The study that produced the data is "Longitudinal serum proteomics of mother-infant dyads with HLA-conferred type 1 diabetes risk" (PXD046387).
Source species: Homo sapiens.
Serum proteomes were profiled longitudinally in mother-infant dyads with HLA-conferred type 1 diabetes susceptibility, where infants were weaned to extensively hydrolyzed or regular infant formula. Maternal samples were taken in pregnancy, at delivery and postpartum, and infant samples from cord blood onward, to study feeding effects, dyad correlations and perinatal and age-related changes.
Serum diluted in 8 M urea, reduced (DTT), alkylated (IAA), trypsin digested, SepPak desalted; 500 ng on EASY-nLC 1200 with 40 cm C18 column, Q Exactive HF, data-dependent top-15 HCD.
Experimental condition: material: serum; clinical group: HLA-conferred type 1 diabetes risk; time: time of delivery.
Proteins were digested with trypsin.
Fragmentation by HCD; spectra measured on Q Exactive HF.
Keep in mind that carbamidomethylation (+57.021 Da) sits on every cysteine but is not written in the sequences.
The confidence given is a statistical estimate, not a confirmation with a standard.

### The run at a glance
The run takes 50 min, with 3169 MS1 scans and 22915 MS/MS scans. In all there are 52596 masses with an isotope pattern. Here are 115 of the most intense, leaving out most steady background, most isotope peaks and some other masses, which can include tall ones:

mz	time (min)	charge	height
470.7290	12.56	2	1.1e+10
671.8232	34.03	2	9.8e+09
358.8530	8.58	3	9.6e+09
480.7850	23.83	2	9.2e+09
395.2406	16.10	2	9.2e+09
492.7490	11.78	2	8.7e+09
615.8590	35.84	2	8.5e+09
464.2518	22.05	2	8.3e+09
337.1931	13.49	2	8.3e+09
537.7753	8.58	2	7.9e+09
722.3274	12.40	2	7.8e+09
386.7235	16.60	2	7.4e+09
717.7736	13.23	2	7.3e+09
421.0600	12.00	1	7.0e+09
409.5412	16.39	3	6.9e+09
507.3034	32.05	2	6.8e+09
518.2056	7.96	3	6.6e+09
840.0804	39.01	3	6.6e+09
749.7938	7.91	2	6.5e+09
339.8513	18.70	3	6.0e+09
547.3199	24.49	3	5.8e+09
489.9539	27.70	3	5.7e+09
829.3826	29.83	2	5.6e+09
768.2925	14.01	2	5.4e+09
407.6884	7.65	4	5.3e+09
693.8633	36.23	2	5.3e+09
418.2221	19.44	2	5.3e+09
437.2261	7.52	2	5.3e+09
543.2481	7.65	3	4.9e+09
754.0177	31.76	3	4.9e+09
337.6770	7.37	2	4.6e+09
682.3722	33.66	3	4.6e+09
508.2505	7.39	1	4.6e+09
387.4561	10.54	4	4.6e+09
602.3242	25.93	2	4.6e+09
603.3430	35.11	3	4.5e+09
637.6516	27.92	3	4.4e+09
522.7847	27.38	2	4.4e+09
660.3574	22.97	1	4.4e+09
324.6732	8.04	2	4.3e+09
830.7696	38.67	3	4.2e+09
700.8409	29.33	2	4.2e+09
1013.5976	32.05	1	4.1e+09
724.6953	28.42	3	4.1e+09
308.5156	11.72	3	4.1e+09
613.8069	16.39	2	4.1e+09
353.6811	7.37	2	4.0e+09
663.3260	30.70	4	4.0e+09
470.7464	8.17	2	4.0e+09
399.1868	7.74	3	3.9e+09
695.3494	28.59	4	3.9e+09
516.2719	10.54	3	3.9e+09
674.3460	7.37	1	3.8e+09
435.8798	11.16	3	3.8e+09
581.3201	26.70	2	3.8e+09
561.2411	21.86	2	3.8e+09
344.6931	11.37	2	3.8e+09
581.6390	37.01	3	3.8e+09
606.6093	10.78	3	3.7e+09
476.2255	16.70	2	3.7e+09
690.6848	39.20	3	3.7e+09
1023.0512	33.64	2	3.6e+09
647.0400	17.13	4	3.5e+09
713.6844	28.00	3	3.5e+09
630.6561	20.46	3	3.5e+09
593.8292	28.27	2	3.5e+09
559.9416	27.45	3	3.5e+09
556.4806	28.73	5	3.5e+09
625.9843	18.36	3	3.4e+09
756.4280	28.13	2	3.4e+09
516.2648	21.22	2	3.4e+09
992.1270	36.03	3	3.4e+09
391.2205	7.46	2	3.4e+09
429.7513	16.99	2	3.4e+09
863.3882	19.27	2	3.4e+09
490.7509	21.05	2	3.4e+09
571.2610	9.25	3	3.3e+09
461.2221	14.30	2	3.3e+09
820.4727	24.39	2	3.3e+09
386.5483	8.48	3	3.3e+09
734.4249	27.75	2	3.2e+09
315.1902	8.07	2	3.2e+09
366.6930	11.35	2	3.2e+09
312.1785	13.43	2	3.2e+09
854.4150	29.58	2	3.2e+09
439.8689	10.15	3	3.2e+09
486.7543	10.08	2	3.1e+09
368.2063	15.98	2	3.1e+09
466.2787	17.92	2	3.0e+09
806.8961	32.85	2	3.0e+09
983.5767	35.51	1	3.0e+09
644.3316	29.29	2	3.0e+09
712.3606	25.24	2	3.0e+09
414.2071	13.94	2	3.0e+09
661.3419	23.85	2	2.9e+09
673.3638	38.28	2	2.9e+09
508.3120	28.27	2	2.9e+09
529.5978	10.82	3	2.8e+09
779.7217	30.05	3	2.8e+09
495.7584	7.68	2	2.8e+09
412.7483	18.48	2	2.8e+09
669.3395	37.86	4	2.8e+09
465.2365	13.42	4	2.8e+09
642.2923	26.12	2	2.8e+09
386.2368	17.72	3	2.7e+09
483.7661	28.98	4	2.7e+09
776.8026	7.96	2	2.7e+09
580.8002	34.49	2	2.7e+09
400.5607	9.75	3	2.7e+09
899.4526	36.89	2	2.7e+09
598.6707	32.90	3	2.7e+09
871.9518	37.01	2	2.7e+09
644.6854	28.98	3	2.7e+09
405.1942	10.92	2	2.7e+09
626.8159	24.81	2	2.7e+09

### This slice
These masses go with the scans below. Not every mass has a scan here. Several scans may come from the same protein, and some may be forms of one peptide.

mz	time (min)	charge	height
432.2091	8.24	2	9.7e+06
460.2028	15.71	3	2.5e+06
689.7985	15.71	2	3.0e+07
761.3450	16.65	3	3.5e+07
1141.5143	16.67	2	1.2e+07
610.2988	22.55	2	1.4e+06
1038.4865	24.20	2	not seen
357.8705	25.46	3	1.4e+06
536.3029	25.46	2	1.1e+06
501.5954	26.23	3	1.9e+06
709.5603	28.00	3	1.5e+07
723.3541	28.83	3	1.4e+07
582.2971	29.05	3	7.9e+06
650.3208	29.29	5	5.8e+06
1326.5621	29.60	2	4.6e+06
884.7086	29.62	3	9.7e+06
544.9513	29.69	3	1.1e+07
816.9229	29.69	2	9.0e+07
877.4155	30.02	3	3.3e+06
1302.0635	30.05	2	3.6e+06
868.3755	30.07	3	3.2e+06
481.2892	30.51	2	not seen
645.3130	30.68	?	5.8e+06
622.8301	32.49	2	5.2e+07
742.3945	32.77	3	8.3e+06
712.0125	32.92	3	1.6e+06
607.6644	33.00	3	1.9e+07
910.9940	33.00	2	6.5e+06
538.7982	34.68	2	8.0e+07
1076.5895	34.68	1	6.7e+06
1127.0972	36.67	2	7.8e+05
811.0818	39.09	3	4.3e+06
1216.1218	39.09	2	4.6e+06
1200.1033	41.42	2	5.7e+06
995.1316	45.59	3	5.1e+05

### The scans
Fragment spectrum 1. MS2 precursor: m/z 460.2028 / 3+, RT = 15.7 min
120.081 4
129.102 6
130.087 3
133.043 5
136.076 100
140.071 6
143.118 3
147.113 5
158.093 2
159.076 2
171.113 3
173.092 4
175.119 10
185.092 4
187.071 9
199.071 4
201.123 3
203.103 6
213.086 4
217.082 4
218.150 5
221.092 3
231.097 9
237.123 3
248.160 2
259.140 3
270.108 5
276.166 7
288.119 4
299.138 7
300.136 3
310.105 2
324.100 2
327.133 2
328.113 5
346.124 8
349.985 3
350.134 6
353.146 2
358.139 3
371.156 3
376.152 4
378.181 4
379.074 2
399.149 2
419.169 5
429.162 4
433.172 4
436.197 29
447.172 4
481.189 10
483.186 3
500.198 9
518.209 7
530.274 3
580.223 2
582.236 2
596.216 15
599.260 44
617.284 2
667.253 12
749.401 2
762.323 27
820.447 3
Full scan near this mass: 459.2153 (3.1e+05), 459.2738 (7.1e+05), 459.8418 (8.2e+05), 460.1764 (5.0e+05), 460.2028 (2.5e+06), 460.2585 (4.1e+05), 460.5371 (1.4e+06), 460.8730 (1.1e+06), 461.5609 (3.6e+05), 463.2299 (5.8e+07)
Interpretation: TEDTAVYYCTR (99%)
From: Immunoglobulin heavy variable 3-49 (IGHV3-49, A0A0A0MS15) (or a close relative)
Labelled peaks: {"y1": 175.119, "y2": 276.166, "y3": 436.197, "y4": 599.260, "y4(2+)": 300.136, "y5": 762.323, "b2": 231.097, "b3": 346.124, "b4": 447.172, "b5": 518.209, "y1-17": 158.093, "y2-17": 259.140, "y3-17": 419.169, "y4-17": 582.236, "b2-18": 213.086, "b3-18": 328.113, "b4-18": 429.162, "b5-18": 500.198, "a2": 203.103, "int(AV-28)": 143.118, "int(AV)": 171.113, "int(TA)": 173.092, "int(DT-18)": 199.071, "int(DT)": 217.082, "int(DTA-18)": 270.108, "int(DTA)": 288.119, "int(YY-28)": 299.138, "int(YC)": 324.100, "int(YY)": 327.133, "imm. C(cam)": 133.043, "imm. Y": 136.076}

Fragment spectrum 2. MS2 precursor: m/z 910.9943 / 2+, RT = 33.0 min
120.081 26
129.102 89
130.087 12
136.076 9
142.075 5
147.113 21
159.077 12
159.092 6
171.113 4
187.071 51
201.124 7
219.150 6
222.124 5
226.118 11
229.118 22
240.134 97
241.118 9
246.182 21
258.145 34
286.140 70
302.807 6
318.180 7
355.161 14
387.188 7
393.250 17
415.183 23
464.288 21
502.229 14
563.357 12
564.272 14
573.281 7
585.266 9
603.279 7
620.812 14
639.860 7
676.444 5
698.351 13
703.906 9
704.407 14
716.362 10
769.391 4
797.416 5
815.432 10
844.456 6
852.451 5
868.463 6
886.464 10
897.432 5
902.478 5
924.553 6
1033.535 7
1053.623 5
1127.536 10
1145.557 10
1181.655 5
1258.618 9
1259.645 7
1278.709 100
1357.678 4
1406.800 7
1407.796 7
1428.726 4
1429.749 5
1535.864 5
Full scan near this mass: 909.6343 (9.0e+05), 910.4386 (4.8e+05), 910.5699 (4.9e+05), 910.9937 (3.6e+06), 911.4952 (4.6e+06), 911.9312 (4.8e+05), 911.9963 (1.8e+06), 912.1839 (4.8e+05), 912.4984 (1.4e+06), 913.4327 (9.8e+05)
Interpretation: DAVEKPQEFTIVAFVK (99%)
From: Apolipoprotein B-100 (APOB, P04114)
Labelled peaks: {"y1": 147.113, "y2": 246.182, "y3": 393.250, "y4": 464.288, "y5": 563.357, "y6": 676.444, "y8": 924.553, "y10": 1181.655, "y11": 1278.709, "y11(2+)": 639.860, "y12": 1406.800, "y12(2+)": 703.906, "y13": 1535.864, "b2": 187.071, "b3": 286.140, "b4": 415.183, "b8": 897.432, "b10": 1145.557, "b10(2+)": 573.281, "b11": 1258.618, "b13": 1428.726, "y1-18": 129.102, "y1-17": 130.087, "b10-18": 1127.536, "b10-18(2+)": 564.272, "b11-18(2+)": 620.812, "a2": 159.077, "a3": 258.145, "a4": 387.188, "parent-17(2+)": 902.478, "int(AV)": 171.113, "int(VE-28)": 201.124, "int(PQ)": 226.118, "int(VE)": 229.118, "int(VAF)": 318.180, "int(PQE)": 355.161, "int(PQEF)": 502.229, "int(PQEFT)": 603.279, "int(PQEFTI)": 716.362, "imm. F": 120.081, "y12(2+) 13C": 704.407, "y12 13C": 1407.796}

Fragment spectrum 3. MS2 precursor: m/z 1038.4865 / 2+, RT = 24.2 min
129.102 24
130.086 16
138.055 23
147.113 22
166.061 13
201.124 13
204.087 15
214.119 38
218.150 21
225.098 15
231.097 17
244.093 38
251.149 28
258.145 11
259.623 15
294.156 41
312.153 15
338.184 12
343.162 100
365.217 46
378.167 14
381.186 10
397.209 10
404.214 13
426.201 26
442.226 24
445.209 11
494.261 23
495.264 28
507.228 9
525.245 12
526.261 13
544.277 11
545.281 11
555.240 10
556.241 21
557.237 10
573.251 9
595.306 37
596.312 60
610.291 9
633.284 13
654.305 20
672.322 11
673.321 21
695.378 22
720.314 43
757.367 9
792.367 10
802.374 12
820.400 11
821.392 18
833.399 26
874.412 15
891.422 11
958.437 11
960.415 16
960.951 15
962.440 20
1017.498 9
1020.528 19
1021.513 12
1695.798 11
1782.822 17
Interpretation: (carb)-IHSGSFQSQVELSNDQEK (85%)
From: Apolipoprotein B-100 (APOB, P04114)
Labelled peaks: {"y1": 147.113, "y3": 404.214, "y5": 633.284, "y6": 720.314, "y7": 833.399, "y8": 962.440, "y15": 1695.798, "y16": 1782.822, "b2": 294.156, "b3": 381.186, "b5": 525.245, "y1-17": 130.086, "y2-18": 258.145, "b5-18": 507.228, "b6-18": 654.305, "a1": 129.102}

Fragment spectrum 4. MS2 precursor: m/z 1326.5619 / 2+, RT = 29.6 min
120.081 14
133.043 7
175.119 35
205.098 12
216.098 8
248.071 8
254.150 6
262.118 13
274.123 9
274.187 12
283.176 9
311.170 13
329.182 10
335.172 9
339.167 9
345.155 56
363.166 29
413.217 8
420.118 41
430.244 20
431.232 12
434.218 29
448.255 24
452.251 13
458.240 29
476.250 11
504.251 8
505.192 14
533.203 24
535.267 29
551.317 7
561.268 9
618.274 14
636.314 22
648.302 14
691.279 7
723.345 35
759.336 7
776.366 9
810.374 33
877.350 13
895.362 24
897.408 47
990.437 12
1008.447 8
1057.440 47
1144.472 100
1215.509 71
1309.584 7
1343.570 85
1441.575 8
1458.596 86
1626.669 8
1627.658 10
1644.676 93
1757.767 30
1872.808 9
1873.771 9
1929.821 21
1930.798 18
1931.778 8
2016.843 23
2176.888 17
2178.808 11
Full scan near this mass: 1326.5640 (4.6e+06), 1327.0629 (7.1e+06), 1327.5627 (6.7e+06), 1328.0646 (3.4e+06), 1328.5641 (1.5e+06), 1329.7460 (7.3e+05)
Interpretation: FGGTICSGDIWDQASCSSSTTCVR (99%)
From: Complement component C8 alpha chain (C8A, P07357)
Labelled peaks: {"y1": 175.119, "y2": 274.187, "y3": 434.218, "y4": 535.267, "y5": 636.314, "y6": 723.345, "y7": 810.374, "y8": 897.408, "y9": 1057.440, "y10": 1144.472, "y11": 1215.509, "y12": 1343.570, "y13": 1458.596, "y14": 1644.676, "y15": 1757.767, "y17": 1929.821, "y19": 2176.888, "b2": 205.098, "b3": 262.118, "b4": 363.166, "b5": 476.250, "b9": 895.362, "b10": 1008.447, "y13-17": 1441.575, "y14-18": 1626.669, "y14-17": 1627.658, "b4-18": 345.155, "b5-18": 458.240, "b6-18": 618.274, "b9-18": 877.350, "b10-18": 990.437, "a4": 335.172, "a5": 448.255, "int(GGT)": 216.098, "int(CS)": 248.071, "int(IC)": 274.123, "int(GGTI)": 329.182, "int(CSGD)": 420.118, "imm. F": 120.081, "imm. C(cam)": 133.043}

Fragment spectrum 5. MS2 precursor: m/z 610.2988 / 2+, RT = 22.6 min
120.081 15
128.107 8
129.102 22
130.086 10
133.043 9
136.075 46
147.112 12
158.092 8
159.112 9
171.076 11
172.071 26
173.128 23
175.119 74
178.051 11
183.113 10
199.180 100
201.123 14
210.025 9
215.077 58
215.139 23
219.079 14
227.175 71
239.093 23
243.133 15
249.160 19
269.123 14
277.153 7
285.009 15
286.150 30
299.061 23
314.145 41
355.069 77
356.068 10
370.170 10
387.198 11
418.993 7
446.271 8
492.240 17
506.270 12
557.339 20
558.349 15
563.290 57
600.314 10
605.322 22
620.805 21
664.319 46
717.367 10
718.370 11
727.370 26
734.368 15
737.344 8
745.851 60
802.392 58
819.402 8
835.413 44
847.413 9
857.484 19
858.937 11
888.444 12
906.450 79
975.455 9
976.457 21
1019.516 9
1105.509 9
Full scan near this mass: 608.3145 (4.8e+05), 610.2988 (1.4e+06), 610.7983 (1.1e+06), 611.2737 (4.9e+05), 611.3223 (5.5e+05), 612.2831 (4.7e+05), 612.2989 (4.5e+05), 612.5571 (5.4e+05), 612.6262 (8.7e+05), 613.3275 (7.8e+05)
Interpretation: (carb)-GNVATEISTER (85%)
From: Apolipoprotein B-100 (APOB, P04114)
Labelled peaks: {"y1": 175.119, "y4": 492.240, "y5": 605.322, "y6": 734.368, "y7": 835.413, "y8": 906.450, "b2": 215.077, "b3": 314.145, "y1-17": 158.092, "y3-18": 387.198, "y8-18": 888.444, "a3": 286.150}

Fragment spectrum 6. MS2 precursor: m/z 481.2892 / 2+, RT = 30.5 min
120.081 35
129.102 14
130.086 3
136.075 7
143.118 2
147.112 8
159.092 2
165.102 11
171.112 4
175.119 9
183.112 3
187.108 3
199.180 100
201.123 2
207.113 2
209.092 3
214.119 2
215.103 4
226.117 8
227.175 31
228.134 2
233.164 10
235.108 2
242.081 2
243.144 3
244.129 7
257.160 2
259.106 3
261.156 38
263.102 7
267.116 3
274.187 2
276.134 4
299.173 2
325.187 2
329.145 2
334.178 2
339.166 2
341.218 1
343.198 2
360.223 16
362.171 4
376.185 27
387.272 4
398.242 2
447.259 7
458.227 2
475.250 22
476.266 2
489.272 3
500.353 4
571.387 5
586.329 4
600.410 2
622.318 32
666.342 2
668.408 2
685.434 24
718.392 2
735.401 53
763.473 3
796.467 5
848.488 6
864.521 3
Interpretation: PTYILNIK (45%); alternatively PTYILINK (30%); alternatively FQNALLVR picked at isotope +1 (10%)
From: Apolipoprotein B-100 (APOB, P04114), if the peptide is right
Labelled peaks, taking the likeliest candidate: {"y1": 147.112, "y5": 600.410, "y6": 763.473, "y7": 864.521, "b3": 362.171, "b4": 475.250, "y1-18": 129.102, "y1-17": 130.086, "a2": 171.112, "a3": 334.178, "a4": 447.259, "imm. Y": 136.075}

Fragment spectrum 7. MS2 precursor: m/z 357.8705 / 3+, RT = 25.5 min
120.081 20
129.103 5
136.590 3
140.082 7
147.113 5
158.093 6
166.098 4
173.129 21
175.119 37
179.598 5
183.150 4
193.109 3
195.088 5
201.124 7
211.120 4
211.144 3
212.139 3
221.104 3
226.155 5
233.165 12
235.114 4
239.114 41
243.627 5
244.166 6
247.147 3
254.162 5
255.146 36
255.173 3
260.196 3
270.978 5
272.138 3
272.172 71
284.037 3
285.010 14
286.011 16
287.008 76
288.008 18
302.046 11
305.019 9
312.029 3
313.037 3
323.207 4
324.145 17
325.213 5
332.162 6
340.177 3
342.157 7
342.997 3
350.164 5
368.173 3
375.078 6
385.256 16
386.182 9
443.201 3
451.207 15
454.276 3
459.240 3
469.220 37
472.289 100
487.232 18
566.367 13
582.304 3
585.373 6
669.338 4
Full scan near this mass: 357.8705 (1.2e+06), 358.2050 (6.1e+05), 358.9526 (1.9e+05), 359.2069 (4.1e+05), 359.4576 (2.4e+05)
Interpretation: HTFTLSLPR (99%)
From: Macrophage colony-stimulating factor 1 receptor (CSF1R, P07333)
Labelled peaks: {"y1": 175.119, "y2": 272.172, "y2(2+)": 136.590, "y3": 385.256, "y4": 472.289, "y5": 585.373, "b2": 239.114, "b3": 386.182, "b4": 487.232, "y1-17": 158.093, "y2-18": 254.162, "y2-17": 255.146, "y4-18": 454.276, "b2-18": 221.104, "b3-18": 368.173, "b4-18": 469.220, "b4-18(2+)": 235.114, "b5-18": 582.304, "b6-18": 669.338, "a2": 211.120, "int(LS-28)": 173.129, "int(LP-28)": 183.150, "int(LS)": 201.124, "int(LP)": 211.144, "imm. F": 120.081}

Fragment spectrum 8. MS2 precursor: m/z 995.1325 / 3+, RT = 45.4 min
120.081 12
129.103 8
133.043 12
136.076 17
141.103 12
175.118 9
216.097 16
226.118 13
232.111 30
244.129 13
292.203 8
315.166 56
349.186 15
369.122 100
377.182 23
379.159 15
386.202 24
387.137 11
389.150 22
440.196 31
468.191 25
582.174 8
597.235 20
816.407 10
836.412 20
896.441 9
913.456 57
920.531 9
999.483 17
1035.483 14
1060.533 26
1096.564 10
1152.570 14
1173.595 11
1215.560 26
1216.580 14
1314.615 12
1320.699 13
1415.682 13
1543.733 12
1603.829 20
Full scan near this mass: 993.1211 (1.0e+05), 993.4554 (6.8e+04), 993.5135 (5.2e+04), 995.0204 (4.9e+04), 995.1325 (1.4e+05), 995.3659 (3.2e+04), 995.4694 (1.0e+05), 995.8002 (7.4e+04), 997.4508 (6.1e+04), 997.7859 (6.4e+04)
Interpretation: no confident match

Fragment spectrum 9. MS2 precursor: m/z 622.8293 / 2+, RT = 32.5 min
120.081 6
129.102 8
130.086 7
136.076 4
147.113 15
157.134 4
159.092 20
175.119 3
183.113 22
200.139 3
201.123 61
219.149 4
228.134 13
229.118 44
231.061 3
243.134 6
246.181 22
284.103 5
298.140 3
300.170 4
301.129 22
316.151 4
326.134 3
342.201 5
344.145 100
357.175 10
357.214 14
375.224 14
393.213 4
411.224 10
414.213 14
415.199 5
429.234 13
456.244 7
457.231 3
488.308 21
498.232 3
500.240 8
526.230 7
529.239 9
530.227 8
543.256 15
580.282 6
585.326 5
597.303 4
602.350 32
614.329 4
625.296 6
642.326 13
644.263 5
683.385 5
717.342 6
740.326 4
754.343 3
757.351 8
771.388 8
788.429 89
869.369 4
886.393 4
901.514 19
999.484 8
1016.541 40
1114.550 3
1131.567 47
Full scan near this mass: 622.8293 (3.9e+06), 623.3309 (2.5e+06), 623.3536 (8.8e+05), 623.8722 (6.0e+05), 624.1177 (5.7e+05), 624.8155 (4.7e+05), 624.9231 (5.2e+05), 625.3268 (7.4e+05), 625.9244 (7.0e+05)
Interpretation: IDDIWNLEVK (99%)
From: Apolipoprotein B-100 (APOB, P04114)
Labelled peaks: {"y1": 147.113, "y2": 246.181, "y3": 375.224, "y4": 488.308, "y5": 602.350, "y6": 788.429, "y7": 901.514, "y8": 1016.541, "y9": 1131.567, "b2": 229.118, "b3": 344.145, "b4": 457.231, "b6": 757.351, "b8": 999.484, "y1-18": 129.102, "y1-17": 130.086, "y3-18": 357.214, "y5-17": 585.326, "y9-17": 1114.550, "b3-18": 326.134, "b5-18": 625.296, "b6-17": 740.326, "a2": 201.123, "a3": 316.151, "a4": 429.234, "int(NL-28)": 200.139, "int(NL)": 228.134, "int(DD)": 231.061, "int(LE)": 243.134, "int(IW)": 300.170, "int(WN)": 301.129, "int(LEV)": 342.201, "int(NLE)": 357.175, "int(IWN)": 414.213, "int(DIW)": 415.199, "int(NLEV)": 456.244, "int(DIWN)": 529.239, "int(DDIW)": 530.227, "int(WNLE)": 543.256, "imm. W": 159.092}

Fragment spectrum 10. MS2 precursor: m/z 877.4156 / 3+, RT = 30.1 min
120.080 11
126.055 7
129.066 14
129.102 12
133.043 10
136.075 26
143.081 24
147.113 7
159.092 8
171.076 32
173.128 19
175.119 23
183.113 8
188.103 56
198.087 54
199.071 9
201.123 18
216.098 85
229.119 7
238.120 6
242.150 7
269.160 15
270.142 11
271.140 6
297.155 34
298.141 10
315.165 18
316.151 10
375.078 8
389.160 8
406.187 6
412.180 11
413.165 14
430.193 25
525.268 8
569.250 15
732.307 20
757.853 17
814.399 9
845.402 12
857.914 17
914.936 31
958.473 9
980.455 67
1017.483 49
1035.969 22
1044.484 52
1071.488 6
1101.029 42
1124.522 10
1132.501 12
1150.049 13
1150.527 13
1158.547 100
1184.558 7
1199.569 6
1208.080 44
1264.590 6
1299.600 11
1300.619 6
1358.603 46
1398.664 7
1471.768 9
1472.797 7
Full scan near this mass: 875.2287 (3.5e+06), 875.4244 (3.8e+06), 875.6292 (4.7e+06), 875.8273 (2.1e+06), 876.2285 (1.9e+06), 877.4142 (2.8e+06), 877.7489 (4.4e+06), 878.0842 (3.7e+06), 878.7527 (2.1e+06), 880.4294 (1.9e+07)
Interpretation: NTLYLQ(deam)MSSLKSEDTALYYCAR picked at isotope +2 (85%)
Labelled peaks: {"y1": 175.119, "y3": 406.187, "y4": 569.250, "y5": 732.307, "y6": 845.402, "y8": 1017.483, "y9": 1132.501, "y19(2+)": 1150.527, "b2": 216.098, "y3-17": 389.160, "b2-18": 198.087, "b2-17": 199.071, "a2": 188.103, "imm. C(cam)": 133.043, "imm. Y": 136.075}

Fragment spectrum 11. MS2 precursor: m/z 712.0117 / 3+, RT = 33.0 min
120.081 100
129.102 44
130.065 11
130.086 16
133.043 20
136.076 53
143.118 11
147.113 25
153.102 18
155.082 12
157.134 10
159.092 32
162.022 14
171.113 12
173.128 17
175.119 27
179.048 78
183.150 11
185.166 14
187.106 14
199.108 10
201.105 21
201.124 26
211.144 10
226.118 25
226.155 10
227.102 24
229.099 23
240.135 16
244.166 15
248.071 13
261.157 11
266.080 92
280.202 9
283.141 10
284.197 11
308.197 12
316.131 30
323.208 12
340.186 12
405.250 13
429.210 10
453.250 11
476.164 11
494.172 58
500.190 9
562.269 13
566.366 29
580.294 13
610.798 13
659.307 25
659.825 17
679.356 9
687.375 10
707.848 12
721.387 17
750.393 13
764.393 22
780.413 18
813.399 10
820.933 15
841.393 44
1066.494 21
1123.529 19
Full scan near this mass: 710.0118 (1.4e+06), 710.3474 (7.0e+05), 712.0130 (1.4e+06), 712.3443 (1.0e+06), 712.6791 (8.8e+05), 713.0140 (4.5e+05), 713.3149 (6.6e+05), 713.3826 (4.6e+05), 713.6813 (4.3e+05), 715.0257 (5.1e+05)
Interpretation: DHSHGPPLPQGPPPLLPMSC (99%)
From: Histidine-rich glycoprotein (HRG, P04196)
Labelled peaks: {"y1": 179.048, "y2": 266.080, "y4": 494.172, "b6(2+)": 316.131, "b8": 841.393, "b10": 1066.494, "b11": 1123.529, "b11(2+)": 562.269, "b12(2+)": 610.798, "b14(2+)": 707.848, "b15(2+)": 764.393, "b16(2+)": 820.933, "y2-18": 248.071, "y4-18": 476.164, "a8": 813.399, "int(PQG)": 283.141, "int(PPL)": 308.197, "int(PPLP)": 405.250, "imm. C(cam)": 133.043}

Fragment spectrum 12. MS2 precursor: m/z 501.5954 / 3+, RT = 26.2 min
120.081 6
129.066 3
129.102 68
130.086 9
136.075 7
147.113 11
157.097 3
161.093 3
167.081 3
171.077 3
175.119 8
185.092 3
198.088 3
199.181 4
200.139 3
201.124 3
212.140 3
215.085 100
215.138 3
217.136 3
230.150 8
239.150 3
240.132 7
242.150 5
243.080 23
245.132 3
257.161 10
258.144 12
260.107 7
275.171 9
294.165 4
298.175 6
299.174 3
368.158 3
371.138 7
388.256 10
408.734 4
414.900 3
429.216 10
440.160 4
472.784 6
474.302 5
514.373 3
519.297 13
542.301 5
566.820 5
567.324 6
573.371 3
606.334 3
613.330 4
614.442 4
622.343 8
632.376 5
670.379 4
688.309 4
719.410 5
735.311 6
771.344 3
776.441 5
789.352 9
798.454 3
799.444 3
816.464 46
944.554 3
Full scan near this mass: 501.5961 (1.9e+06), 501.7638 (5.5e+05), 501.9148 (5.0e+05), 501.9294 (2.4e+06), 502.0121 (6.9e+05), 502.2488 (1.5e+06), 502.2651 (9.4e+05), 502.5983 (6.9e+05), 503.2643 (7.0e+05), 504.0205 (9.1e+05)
Interpretation: CVQ(-nh3)STKPSLMIQK (75%)
From: Apolipoprotein B-100 (APOB, P04114), if the peptide is right
Labelled peaks: {"y1": 147.113, "y2": 275.171, "y3": 388.256, "y4": 519.297, "y5": 632.376, "y6": 719.410, "y7": 816.464, "y7(2+)": 408.734, "y8": 944.554, "y8(2+)": 472.784, "y10(2+)": 566.820, "y11(2+)": 622.343, "b2": 260.107, "b3": 371.138, "y1-18": 129.102, "y1-17": 130.086, "y2-18": 257.161, "y2-17": 258.144, "y7-18": 798.454, "y7-17": 799.444, "y11-18(2+)": 613.330, "b4-18": 440.160, "int(PSL)": 298.175, "int(PSLM)": 429.216, "int(PSLMI)": 542.301, "y10(2+) 13C": 567.324}

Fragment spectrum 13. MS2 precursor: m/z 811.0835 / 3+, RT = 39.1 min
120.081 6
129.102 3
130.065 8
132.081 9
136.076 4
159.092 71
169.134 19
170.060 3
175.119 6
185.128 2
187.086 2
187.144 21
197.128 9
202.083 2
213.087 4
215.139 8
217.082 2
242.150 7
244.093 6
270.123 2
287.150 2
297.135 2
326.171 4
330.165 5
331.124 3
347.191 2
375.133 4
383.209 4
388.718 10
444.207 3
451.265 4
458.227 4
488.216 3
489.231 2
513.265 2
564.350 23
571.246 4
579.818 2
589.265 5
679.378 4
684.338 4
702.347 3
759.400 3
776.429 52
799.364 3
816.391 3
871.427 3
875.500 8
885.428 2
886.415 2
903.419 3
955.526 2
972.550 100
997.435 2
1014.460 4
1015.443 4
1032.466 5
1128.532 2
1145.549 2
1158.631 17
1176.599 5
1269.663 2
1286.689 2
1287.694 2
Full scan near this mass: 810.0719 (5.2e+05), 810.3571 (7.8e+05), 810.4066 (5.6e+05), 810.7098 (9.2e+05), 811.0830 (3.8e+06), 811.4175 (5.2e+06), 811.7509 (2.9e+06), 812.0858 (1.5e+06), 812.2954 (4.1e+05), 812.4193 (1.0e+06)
Interpretation: TIDQMLNSELQWPVPDIYLR (99%)
From: Apolipoprotein B-100 (APOB, P04114)
Labelled peaks: {"y1": 175.119, "y3": 451.265, "y4": 564.350, "y5": 679.378, "y6": 776.429, "y6(2+)": 388.718, "y7": 875.500, "y8": 972.550, "y9": 1158.631, "y9(2+)": 579.818, "y10": 1286.689, "b2": 215.139, "b3": 330.165, "b4": 458.227, "b5": 589.265, "b6": 702.347, "b7": 816.391, "b8": 903.419, "b9": 1032.466, "b10": 1145.549, "y6-17": 759.400, "y8-17": 955.526, "y10-17": 1269.663, "b2-18": 197.128, "b6-18": 684.338, "b7-17": 799.364, "b9-18": 1014.460, "b9-17": 1015.443, "b10-17": 1128.532, "a2": 187.144, "int(NS)": 202.083, "int(PD)": 213.087, "int(SE)": 217.082, "int(LQ)": 242.150, "int(DQ)": 244.093, "int(PDI)": 326.171, "int(NSE)": 331.124, "int(DQM)": 375.133, "int(WPV)": 383.209, "int(LNSE)": 444.207, "int(IDQM)": 488.216, "int(PDIY)": 489.231, "imm. Y": 136.076, "imm. W": 159.092, "y10 13C": 1287.694}

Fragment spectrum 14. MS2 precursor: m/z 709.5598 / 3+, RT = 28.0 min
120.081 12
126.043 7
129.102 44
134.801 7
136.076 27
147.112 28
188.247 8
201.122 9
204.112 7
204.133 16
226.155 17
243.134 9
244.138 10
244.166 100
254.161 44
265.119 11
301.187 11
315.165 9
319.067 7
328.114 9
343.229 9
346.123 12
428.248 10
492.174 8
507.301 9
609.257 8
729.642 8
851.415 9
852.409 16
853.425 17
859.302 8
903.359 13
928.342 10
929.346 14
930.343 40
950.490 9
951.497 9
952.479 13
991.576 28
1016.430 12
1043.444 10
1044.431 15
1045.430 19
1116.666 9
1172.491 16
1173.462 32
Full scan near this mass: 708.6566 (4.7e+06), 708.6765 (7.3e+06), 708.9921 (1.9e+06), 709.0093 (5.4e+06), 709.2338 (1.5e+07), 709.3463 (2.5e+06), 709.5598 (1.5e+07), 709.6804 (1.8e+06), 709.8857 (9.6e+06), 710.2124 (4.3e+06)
Interpretation: no confident match

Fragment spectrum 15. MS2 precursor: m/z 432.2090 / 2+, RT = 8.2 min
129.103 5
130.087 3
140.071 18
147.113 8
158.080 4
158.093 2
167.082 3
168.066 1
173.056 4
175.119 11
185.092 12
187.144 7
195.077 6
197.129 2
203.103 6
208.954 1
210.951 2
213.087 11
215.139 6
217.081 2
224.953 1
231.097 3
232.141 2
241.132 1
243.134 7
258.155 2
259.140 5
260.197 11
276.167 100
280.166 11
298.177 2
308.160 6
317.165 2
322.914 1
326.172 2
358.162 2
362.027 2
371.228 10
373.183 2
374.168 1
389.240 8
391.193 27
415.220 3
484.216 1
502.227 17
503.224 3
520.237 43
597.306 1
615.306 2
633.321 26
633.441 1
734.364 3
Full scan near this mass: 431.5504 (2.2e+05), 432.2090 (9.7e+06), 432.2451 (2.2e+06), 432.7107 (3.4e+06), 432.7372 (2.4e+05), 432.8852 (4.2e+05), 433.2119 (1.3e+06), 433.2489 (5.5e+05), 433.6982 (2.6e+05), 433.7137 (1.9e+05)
Interpretation: ETLEDTR (99%)
From: Apolipoprotein B-100 (APOB, P04114)
Labelled peaks: {"y1": 175.119, "y2": 276.167, "y3": 391.193, "y4": 520.237, "y5": 633.321, "y5(2+)": 317.165, "y6": 734.364, "b2": 231.097, "y1-17": 158.093, "y2-18": 258.155, "y2-17": 259.140, "y3-18": 373.183, "y3-17": 374.168, "y4-18": 502.227, "y5-18": 615.306, "y5-18(2+)": 308.160, "b2-18": 213.087, "b3-18": 326.172, "a2": 203.103, "int(TL-28)": 187.144, "int(TL-18)": 197.129, "int(TL)": 215.139, "int(DT)": 217.081, "int(LE)": 243.134, "int(LED)": 358.162}

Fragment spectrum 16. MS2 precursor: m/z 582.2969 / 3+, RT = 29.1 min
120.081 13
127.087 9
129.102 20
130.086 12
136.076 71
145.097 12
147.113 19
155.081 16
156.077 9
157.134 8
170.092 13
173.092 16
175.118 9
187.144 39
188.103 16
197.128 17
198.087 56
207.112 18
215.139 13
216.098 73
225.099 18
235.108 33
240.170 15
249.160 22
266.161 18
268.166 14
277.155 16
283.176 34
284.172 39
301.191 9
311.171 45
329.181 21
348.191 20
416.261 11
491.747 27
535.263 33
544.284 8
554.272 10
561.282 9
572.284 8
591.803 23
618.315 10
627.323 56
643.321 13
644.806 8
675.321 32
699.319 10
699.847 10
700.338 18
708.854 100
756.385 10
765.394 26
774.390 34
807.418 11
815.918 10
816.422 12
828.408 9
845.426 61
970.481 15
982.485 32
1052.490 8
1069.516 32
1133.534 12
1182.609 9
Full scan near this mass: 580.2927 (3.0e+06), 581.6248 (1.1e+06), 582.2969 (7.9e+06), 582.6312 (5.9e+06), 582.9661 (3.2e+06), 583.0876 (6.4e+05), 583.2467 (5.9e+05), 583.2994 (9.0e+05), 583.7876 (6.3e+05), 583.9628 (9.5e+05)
Interpretation: (carb)-ATLYALSHAVNNYHK (85%)
From: Apolipoprotein B-100 (APOB, P04114)
Labelled peaks: {"y1": 147.113, "y2": 284.172, "y4": 561.282, "y5": 675.321, "y6": 774.390, "y7": 845.426, "y8": 982.485, "y8(2+)": 491.747, "y9": 1069.516, "y9(2+)": 535.263, "y10": 1182.609, "y10(2+)": 591.803, "y11(2+)": 627.323, "y12(2+)": 708.854, "y13(2+)": 765.394, "y14(2+)": 815.918, "y14(3+)": 544.284, "b2": 216.098, "b3": 329.181, "y1-18": 129.102, "y1-17": 130.086, "y2-18": 266.161, "y9-17": 1052.490, "y11-18(2+)": 618.315, "y12-18(2+)": 699.847, "y12-17(2+)": 700.338, "y13-18(2+)": 756.385, "b2-18": 198.087, "b3-18": 311.171, "a2": 188.103, "int(TL-28)": 187.144, "int(TL-18)": 197.128, "int(YA-28)": 207.112, "int(TL)": 215.139, "int(SH)": 225.099, "int(YA)": 235.108, "int(LY-28)": 249.160, "int(LY)": 277.155, "int(LYA)": 348.191, "imm. Y": 136.076, "y14(2+) 13C": 816.422}

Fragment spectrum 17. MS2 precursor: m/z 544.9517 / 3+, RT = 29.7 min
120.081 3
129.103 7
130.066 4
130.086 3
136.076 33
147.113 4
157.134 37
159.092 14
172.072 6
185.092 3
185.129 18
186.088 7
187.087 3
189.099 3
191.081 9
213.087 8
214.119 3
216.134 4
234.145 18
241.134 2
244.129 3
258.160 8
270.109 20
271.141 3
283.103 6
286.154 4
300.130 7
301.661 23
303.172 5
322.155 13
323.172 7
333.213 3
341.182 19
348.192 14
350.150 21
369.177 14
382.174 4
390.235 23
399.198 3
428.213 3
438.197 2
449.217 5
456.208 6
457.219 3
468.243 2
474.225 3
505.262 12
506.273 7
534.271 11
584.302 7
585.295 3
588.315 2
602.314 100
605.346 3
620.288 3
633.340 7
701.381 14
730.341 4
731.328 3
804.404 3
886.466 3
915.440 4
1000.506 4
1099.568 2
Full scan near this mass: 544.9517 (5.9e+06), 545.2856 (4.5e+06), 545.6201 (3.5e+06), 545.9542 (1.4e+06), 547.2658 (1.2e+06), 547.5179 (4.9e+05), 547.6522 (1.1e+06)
Interpretation: ALYWVNGQVPDGVSK (99%)
From: Apolipoprotein B-100 (APOB, P04114)
Labelled peaks: {"y1": 147.113, "y2": 234.145, "y3": 333.213, "y4": 390.235, "y5": 505.262, "y6": 602.314, "y6(2+)": 301.661, "y7": 701.381, "y9": 886.466, "y10": 1000.506, "y11": 1099.568, "b2": 185.129, "b3": 348.192, "b4": 534.271, "b5": 633.340, "b7": 804.404, "y1-18": 129.103, "y1-17": 130.086, "y2-18": 216.134, "y5-18(2+)": 244.129, "y6-18": 584.302, "b8-17": 915.440, "a2": 157.134, "a4": 506.273, "a5": 605.346, "int(NG)": 172.072, "int(PD-28)": 185.092, "int(GQ)": 186.088, "int(PD)": 213.087, "int(VN)": 214.119, "int(WV-28)": 258.160, "int(PDG)": 270.109, "int(VNG)": 271.141, "int(WV)": 286.154, "int(NGQ)": 300.130, "int(YW-28)": 322.155, "int(YW)": 350.150, "int(VPDG)": 369.177, "int(VNGQ)": 399.198, "int(YWV)": 449.217, "int(PDGVS)": 456.208, "int(WVNG)": 457.219, "imm. Y": 136.076, "imm. W": 159.092}

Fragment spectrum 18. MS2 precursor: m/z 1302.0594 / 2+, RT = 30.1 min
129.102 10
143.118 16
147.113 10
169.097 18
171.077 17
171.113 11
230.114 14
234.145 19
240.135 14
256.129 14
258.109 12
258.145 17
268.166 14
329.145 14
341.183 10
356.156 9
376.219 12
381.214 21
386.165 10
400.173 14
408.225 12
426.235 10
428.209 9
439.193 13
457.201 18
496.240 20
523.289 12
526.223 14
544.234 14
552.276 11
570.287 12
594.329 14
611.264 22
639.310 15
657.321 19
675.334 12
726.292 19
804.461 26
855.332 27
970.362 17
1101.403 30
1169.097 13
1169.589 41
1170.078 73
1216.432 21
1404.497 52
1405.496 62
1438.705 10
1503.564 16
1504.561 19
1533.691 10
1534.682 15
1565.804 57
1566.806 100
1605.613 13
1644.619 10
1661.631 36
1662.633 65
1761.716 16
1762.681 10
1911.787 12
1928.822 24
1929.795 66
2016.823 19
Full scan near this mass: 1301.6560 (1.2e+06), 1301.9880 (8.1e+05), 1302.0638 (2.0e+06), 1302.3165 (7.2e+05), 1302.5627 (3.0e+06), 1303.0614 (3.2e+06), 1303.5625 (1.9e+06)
Interpretation: GISTSAASPAVGTVGMDMDEDDDFSK (99%)
From: Apolipoprotein B-100 (APOB, P04114)
Labelled peaks: {"y1": 147.113, "y2": 234.145, "y3": 381.214, "y4": 496.240, "y5": 611.264, "y6": 726.292, "y7": 855.332, "y8": 970.362, "y9": 1101.403, "y10": 1216.432, "y12": 1404.497, "y13": 1503.564, "y15": 1661.631, "b2": 171.113, "b3": 258.145, "b8": 675.334, "y1-18": 129.102, "y15-17": 1644.619, "b3-18": 240.135, "b4-18": 341.183, "b5-18": 428.209, "b7-18": 570.287, "b8-18": 657.321, "a2": 143.118, "int(SAA)": 230.114, "int(ASP)": 256.129, "int(PAV)": 268.166, "int(PAVGT)": 426.235, "y12 13C": 1405.496, "y13 13C": 1504.561, "y15 13C": 1662.633}

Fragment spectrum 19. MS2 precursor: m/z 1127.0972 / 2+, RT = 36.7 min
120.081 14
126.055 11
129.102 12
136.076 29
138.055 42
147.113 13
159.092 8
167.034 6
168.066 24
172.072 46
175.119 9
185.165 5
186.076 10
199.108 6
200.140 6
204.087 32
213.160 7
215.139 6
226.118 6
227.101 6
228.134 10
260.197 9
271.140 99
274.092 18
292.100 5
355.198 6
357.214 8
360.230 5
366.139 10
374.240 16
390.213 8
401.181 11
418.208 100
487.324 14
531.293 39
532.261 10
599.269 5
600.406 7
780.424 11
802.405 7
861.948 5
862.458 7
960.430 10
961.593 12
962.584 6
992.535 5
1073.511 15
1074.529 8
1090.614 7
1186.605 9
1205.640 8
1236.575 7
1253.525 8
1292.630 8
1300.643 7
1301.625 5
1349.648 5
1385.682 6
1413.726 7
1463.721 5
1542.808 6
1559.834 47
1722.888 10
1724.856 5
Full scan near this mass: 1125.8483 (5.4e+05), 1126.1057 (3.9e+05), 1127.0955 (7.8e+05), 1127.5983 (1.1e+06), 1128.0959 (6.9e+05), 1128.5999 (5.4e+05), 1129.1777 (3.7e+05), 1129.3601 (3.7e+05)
Interpretation: (carb)-QVFLYPEKDEPTYILNIK (90%)
From: Apolipoprotein B-100 (APOB, P04114)
Labelled peaks: {"y1": 147.113, "y2": 260.197, "y3": 374.240, "y4": 487.324, "y5": 600.406, "y9": 1090.614, "y10": 1205.640, "y13": 1559.834, "y13(2+)": 780.424, "y14": 1722.888, "y14(2+)": 861.948, "b1": 172.072, "b2": 271.140, "b3": 418.208, "b4": 531.293, "y1-18": 129.102, "y3-17": 357.214, "y13-17": 1542.808, "b3-17": 401.181, "a3": 390.213, "int(PT)": 199.108, "int(LN-28)": 200.140, "int(PE)": 227.101, "int(LN)": 228.134, "int(PEK)": 355.198, "int(VFL)": 360.230, "int(PEKDE)": 599.269, "imm. F": 120.081, "imm. Y": 136.076}

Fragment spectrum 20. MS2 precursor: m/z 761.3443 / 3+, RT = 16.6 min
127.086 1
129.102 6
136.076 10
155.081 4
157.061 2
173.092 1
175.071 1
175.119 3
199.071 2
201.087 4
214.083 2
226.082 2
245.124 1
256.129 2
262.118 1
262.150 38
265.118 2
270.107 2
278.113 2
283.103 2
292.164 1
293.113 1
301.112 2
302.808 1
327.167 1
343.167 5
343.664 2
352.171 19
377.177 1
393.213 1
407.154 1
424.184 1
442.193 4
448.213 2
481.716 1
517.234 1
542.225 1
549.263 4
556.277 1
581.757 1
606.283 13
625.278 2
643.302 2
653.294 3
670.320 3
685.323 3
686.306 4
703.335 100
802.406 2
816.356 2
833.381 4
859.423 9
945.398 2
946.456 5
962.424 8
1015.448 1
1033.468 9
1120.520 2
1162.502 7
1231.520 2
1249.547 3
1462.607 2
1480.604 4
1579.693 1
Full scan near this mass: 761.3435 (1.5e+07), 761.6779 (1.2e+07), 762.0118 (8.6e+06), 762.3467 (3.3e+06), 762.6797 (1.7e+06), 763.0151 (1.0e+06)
Interpretation: KYTYNYEAESSSGVPGTADSR (99%)
From: Apolipoprotein B-100 (APOB, P04114)
Labelled peaks: {"y1": 175.119, "y2": 262.150, "y3": 377.177, "y4": 448.213, "y5": 549.263, "y6": 606.283, "y7": 703.335, "y7(2+)": 352.171, "y8": 802.406, "y9": 859.423, "y10": 946.456, "y12": 1120.520, "y18(2+)": 945.398, "b2": 292.164, "b3": 393.213, "b4": 556.277, "b5": 670.320, "b6": 833.381, "b7": 962.424, "b7(2+)": 481.716, "b8": 1033.468, "b8(2+)": 517.234, "b9": 1162.502, "b9(2+)": 581.757, "b10": 1249.547, "b10(2+)": 625.278, "b13": 1480.604, "b14": 1579.693, "y2-17": 245.124, "y7-18": 685.323, "y7-17": 686.306, "y7-18(2+)": 343.167, "b5-17": 653.294, "b6-17": 816.356, "b8-18": 1015.448, "b10-18": 1231.520, "b13-18": 1462.607, "int(PG-28)": 127.086, "int(PG)": 155.081, "int(SS-18)": 157.061, "int(TA)": 173.092, "int(SS)": 175.071, "int(EA)": 201.087, "int(PGT)": 256.129, "int(YT)": 265.118, "int(YN)": 278.113, "int(YE)": 293.113, "int(PGTA)": 327.167, "int(NYE)": 407.154, "int(PGTAD)": 442.193, "int(YTYN)": 542.225, "imm. Y": 136.076}

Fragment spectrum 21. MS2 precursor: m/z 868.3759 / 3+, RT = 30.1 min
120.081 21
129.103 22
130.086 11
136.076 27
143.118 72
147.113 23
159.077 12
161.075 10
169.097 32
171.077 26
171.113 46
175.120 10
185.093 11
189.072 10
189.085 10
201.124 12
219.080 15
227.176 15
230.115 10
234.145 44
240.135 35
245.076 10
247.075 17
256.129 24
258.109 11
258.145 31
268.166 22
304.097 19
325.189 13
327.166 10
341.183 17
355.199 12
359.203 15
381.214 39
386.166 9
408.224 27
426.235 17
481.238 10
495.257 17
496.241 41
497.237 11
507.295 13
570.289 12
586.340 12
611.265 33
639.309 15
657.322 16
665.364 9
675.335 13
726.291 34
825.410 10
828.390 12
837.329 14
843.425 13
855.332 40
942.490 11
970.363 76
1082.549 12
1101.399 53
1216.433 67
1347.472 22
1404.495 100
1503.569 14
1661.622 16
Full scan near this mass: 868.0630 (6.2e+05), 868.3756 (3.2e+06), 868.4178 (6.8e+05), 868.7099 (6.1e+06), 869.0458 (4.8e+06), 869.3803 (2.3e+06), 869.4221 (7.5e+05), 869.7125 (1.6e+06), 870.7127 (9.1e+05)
The same neutral mass as scan 18, in a different charge state and at about the same time. Recurring here: scan 18's y6, y7, y8, y9, y10, y12, y13 and y15.
Interpretation: GISTSAASPAVGTVGMDMDEDDDFSK (99%)
From: Apolipoprotein B-100 (APOB, P04114)
Labelled peaks: {"y1": 147.113, "y2": 234.145, "y3": 381.214, "y4": 496.241, "y5": 611.265, "y6": 726.291, "y7": 855.332, "y8": 970.363, "y9": 1101.399, "y10": 1216.433, "y11": 1347.472, "y12": 1404.495, "y13": 1503.569, "y15": 1661.622, "b2": 171.113, "b3": 258.145, "b8": 675.335, "b10": 843.425, "b11": 942.490, "y1-18": 129.103, "y1-17": 130.086, "y7-18": 837.329, "b3-18": 240.135, "b4-18": 341.183, "b7-18": 570.289, "b8-18": 657.322, "b10-18": 825.410, "b13-18": 1082.549, "a2": 143.118, "int(SA)": 159.077, "int(PA)": 169.097, "int(SP)": 185.093, "int(IS)": 201.124, "int(MD-28)": 219.080, "int(SAA)": 230.115, "int(DE)": 245.076, "int(MD)": 247.075, "int(ASP)": 256.129, "int(PAV)": 268.166, "int(GMD)": 304.097, "int(PAVG)": 325.189, "int(AASP)": 327.166, "int(SPAV)": 355.199, "int(PAVGT)": 426.235, "imm. F": 120.081}

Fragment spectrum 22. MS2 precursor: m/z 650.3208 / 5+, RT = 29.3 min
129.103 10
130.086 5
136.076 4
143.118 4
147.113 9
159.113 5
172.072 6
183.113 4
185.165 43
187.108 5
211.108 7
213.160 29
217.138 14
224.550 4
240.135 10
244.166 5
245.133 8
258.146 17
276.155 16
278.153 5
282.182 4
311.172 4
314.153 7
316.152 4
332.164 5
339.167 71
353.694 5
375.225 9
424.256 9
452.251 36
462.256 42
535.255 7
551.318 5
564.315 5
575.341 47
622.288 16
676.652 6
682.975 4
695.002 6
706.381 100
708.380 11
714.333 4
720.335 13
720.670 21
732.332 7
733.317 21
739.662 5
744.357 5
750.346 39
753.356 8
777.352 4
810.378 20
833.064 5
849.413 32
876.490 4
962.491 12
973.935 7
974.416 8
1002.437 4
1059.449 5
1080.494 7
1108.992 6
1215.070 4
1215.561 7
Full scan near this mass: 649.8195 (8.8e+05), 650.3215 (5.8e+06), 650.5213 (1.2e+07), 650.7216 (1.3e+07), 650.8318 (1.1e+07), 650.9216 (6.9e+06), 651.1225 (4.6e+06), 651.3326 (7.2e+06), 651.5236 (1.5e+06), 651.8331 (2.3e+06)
Interpretation: VLVDHFGYTKDDKHEQDMVNGIMLSVEK (90%)
From: Apolipoprotein B-100 (APOB, P04114)
Labelled peaks: {"y1": 147.113, "y2": 276.155, "y3": 375.225, "y4": 462.256, "y5": 575.341, "y6": 706.381, "y6(2+)": 353.694, "y8": 876.490, "b2": 213.160, "b5": 564.315, "b17(3+)": 676.652, "b18(3+)": 720.335, "b19(3+)": 753.356, "b21(2+)": 1215.070, "b21(3+)": 810.378, "y1-18": 129.103, "y1-17": 130.086, "y2-18": 258.146, "a2": 185.165, "int(SV-28)": 159.113, "int(NG)": 172.072, "int(SV)": 187.108, "int(IM-28)": 217.138, "int(IM)": 245.133, "int(MLS-18)": 314.153, "int(SVE)": 316.152, "int(MLS)": 332.164, "imm. Y": 136.076, "b18(3+) 13C": 720.670}

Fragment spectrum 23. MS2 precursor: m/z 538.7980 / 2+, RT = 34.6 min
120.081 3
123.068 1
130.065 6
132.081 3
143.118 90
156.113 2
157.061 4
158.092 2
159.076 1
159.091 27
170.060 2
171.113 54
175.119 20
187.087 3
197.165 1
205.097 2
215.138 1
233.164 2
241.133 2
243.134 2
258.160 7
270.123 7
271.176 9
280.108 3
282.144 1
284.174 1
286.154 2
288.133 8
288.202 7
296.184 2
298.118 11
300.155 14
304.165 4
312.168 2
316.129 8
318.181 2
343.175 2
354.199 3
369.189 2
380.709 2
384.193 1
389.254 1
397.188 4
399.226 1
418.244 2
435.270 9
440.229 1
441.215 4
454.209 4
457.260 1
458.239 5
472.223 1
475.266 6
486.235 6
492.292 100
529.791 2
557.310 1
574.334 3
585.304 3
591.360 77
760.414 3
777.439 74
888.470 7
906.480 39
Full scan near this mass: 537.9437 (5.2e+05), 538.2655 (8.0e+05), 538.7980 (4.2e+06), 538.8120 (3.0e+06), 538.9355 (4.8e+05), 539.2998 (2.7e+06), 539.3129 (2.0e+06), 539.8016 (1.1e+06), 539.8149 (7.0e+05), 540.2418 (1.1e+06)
Interpretation: GLEWVGFIR (99%)
From: Immunoglobulin heavy variable 3-49 (IGHV3-49, A0A0A0MS15)
Labelled peaks: {"y1": 175.119, "y2": 288.202, "y3": 435.270, "y4": 492.292, "y5": 591.360, "y5(2+)": 296.184, "y6": 777.439, "y7": 906.480, "b2": 171.113, "b3": 300.155, "b4": 486.235, "b5": 585.304, "y1-17": 158.092, "y2-17": 271.176, "y3-17": 418.244, "y4-17": 475.266, "y5-17": 574.334, "y6-17": 760.414, "y6-17(2+)": 380.709, "y7-18": 888.470, "b3-18": 282.144, "a2": 143.118, "a4": 458.239, "a5": 557.310, "parent-18(2+)": 529.791, "int(GF)": 205.097, "int(LE-28)": 215.138, "int(LE)": 243.134, "int(WV-28)": 258.160, "int(WV)": 286.154, "int(EW-28)": 288.133, "int(EW-18)": 298.118, "int(VGF)": 304.165, "int(EW)": 316.129, "int(GFI)": 318.181, "int(WVG)": 343.175, "imm. F": 120.081, "imm. W": 159.091}

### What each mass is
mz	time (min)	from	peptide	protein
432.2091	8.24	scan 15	ETLEDTR	APOB
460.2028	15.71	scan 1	TEDTAVYYCTR	IGHV3-49 (or a close relative)
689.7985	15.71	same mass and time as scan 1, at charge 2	TEDTAVYYCTR	IGHV3-49 (or a close relative)
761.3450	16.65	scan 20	KYTYNYEAESSSGVPGTADSR	APOB
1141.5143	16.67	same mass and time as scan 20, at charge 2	KYTYNYEAESSSGVPGTADSR	APOB
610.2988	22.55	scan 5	(carb)-GNVATEISTER	APOB
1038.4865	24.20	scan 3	(carb)-IHSGSFQSQVELSNDQEK	APOB
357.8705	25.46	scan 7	HTFTLSLPR	CSF1R
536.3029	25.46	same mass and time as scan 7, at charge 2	HTFTLSLPR	CSF1R
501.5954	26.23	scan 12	CVQ(-nh3)STKPSLMIQK (uncertain)	APOB, if the peptide is right
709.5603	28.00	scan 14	no label	-
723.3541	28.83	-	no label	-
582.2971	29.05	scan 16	(carb)-ATLYALSHAVNNYHK	APOB
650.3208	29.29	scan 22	VLVDHFGYTKDDKHEQDMVNGIMLSVEK	APOB
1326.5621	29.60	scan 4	FGGTICSGDIWDQASCSSSTTCVR	C8A
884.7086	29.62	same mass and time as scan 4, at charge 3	FGGTICSGDIWDQASCSSSTTCVR	C8A
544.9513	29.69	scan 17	ALYWVNGQVPDGVSK	APOB
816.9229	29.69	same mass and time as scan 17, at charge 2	ALYWVNGQVPDGVSK	APOB
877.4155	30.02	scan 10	NTLYLQ(deam)MSSLKSEDTALYYCAR picked at isotope +2	-
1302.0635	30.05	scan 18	GISTSAASPAVGTVGMDMDEDDDFSK	APOB
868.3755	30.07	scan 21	GISTSAASPAVGTVGMDMDEDDDFSK	APOB
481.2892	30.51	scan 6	PTYILNIK (only a guess)	APOB, if the peptide is right
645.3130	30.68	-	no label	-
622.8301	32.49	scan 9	IDDIWNLEVK	APOB
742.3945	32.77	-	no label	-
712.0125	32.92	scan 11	DHSHGPPLPQGPPPLLPMSC	HRG
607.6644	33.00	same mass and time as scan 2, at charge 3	DAVEKPQEFTIVAFVK	APOB
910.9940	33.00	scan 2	DAVEKPQEFTIVAFVK	APOB
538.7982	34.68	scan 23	GLEWVGFIR	IGHV3-49
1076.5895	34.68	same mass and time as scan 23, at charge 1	GLEWVGFIR	IGHV3-49
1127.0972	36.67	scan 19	(carb)-QVFLYPEKDEPTYILNIK	APOB
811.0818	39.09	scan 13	TIDQMLNSELQWPVPDIYLR	APOB
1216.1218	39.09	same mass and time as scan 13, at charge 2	TIDQMLNSELQWPVPDIYLR	APOB
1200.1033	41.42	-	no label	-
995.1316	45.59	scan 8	no label	-

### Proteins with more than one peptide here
- Scans 1 and 23: 2 peptides of Immunoglobulin heavy variable 3-49 (IGHV3-49, A0A0A0MS15). These scans cover residues 63-71 and 109-119 of its 119 residues. 1 of the peptides could also come from a close relative.
- Scans 2, 3, 5, 9, 13, 15, 16, 17, 18, 19, 20, 21 and 22: 12 peptides of Apolipoprotein B-100 (APOB, P04114). These scans cover residues 51-71, 140-157, 197-207, 440-454, 718-760, 2044-2059, 2514-2520, 2675-2694, 3538-3547, 3639-3656 and 3996-4021 of its 4563 residues. Scans 6 and 12 may belong here too.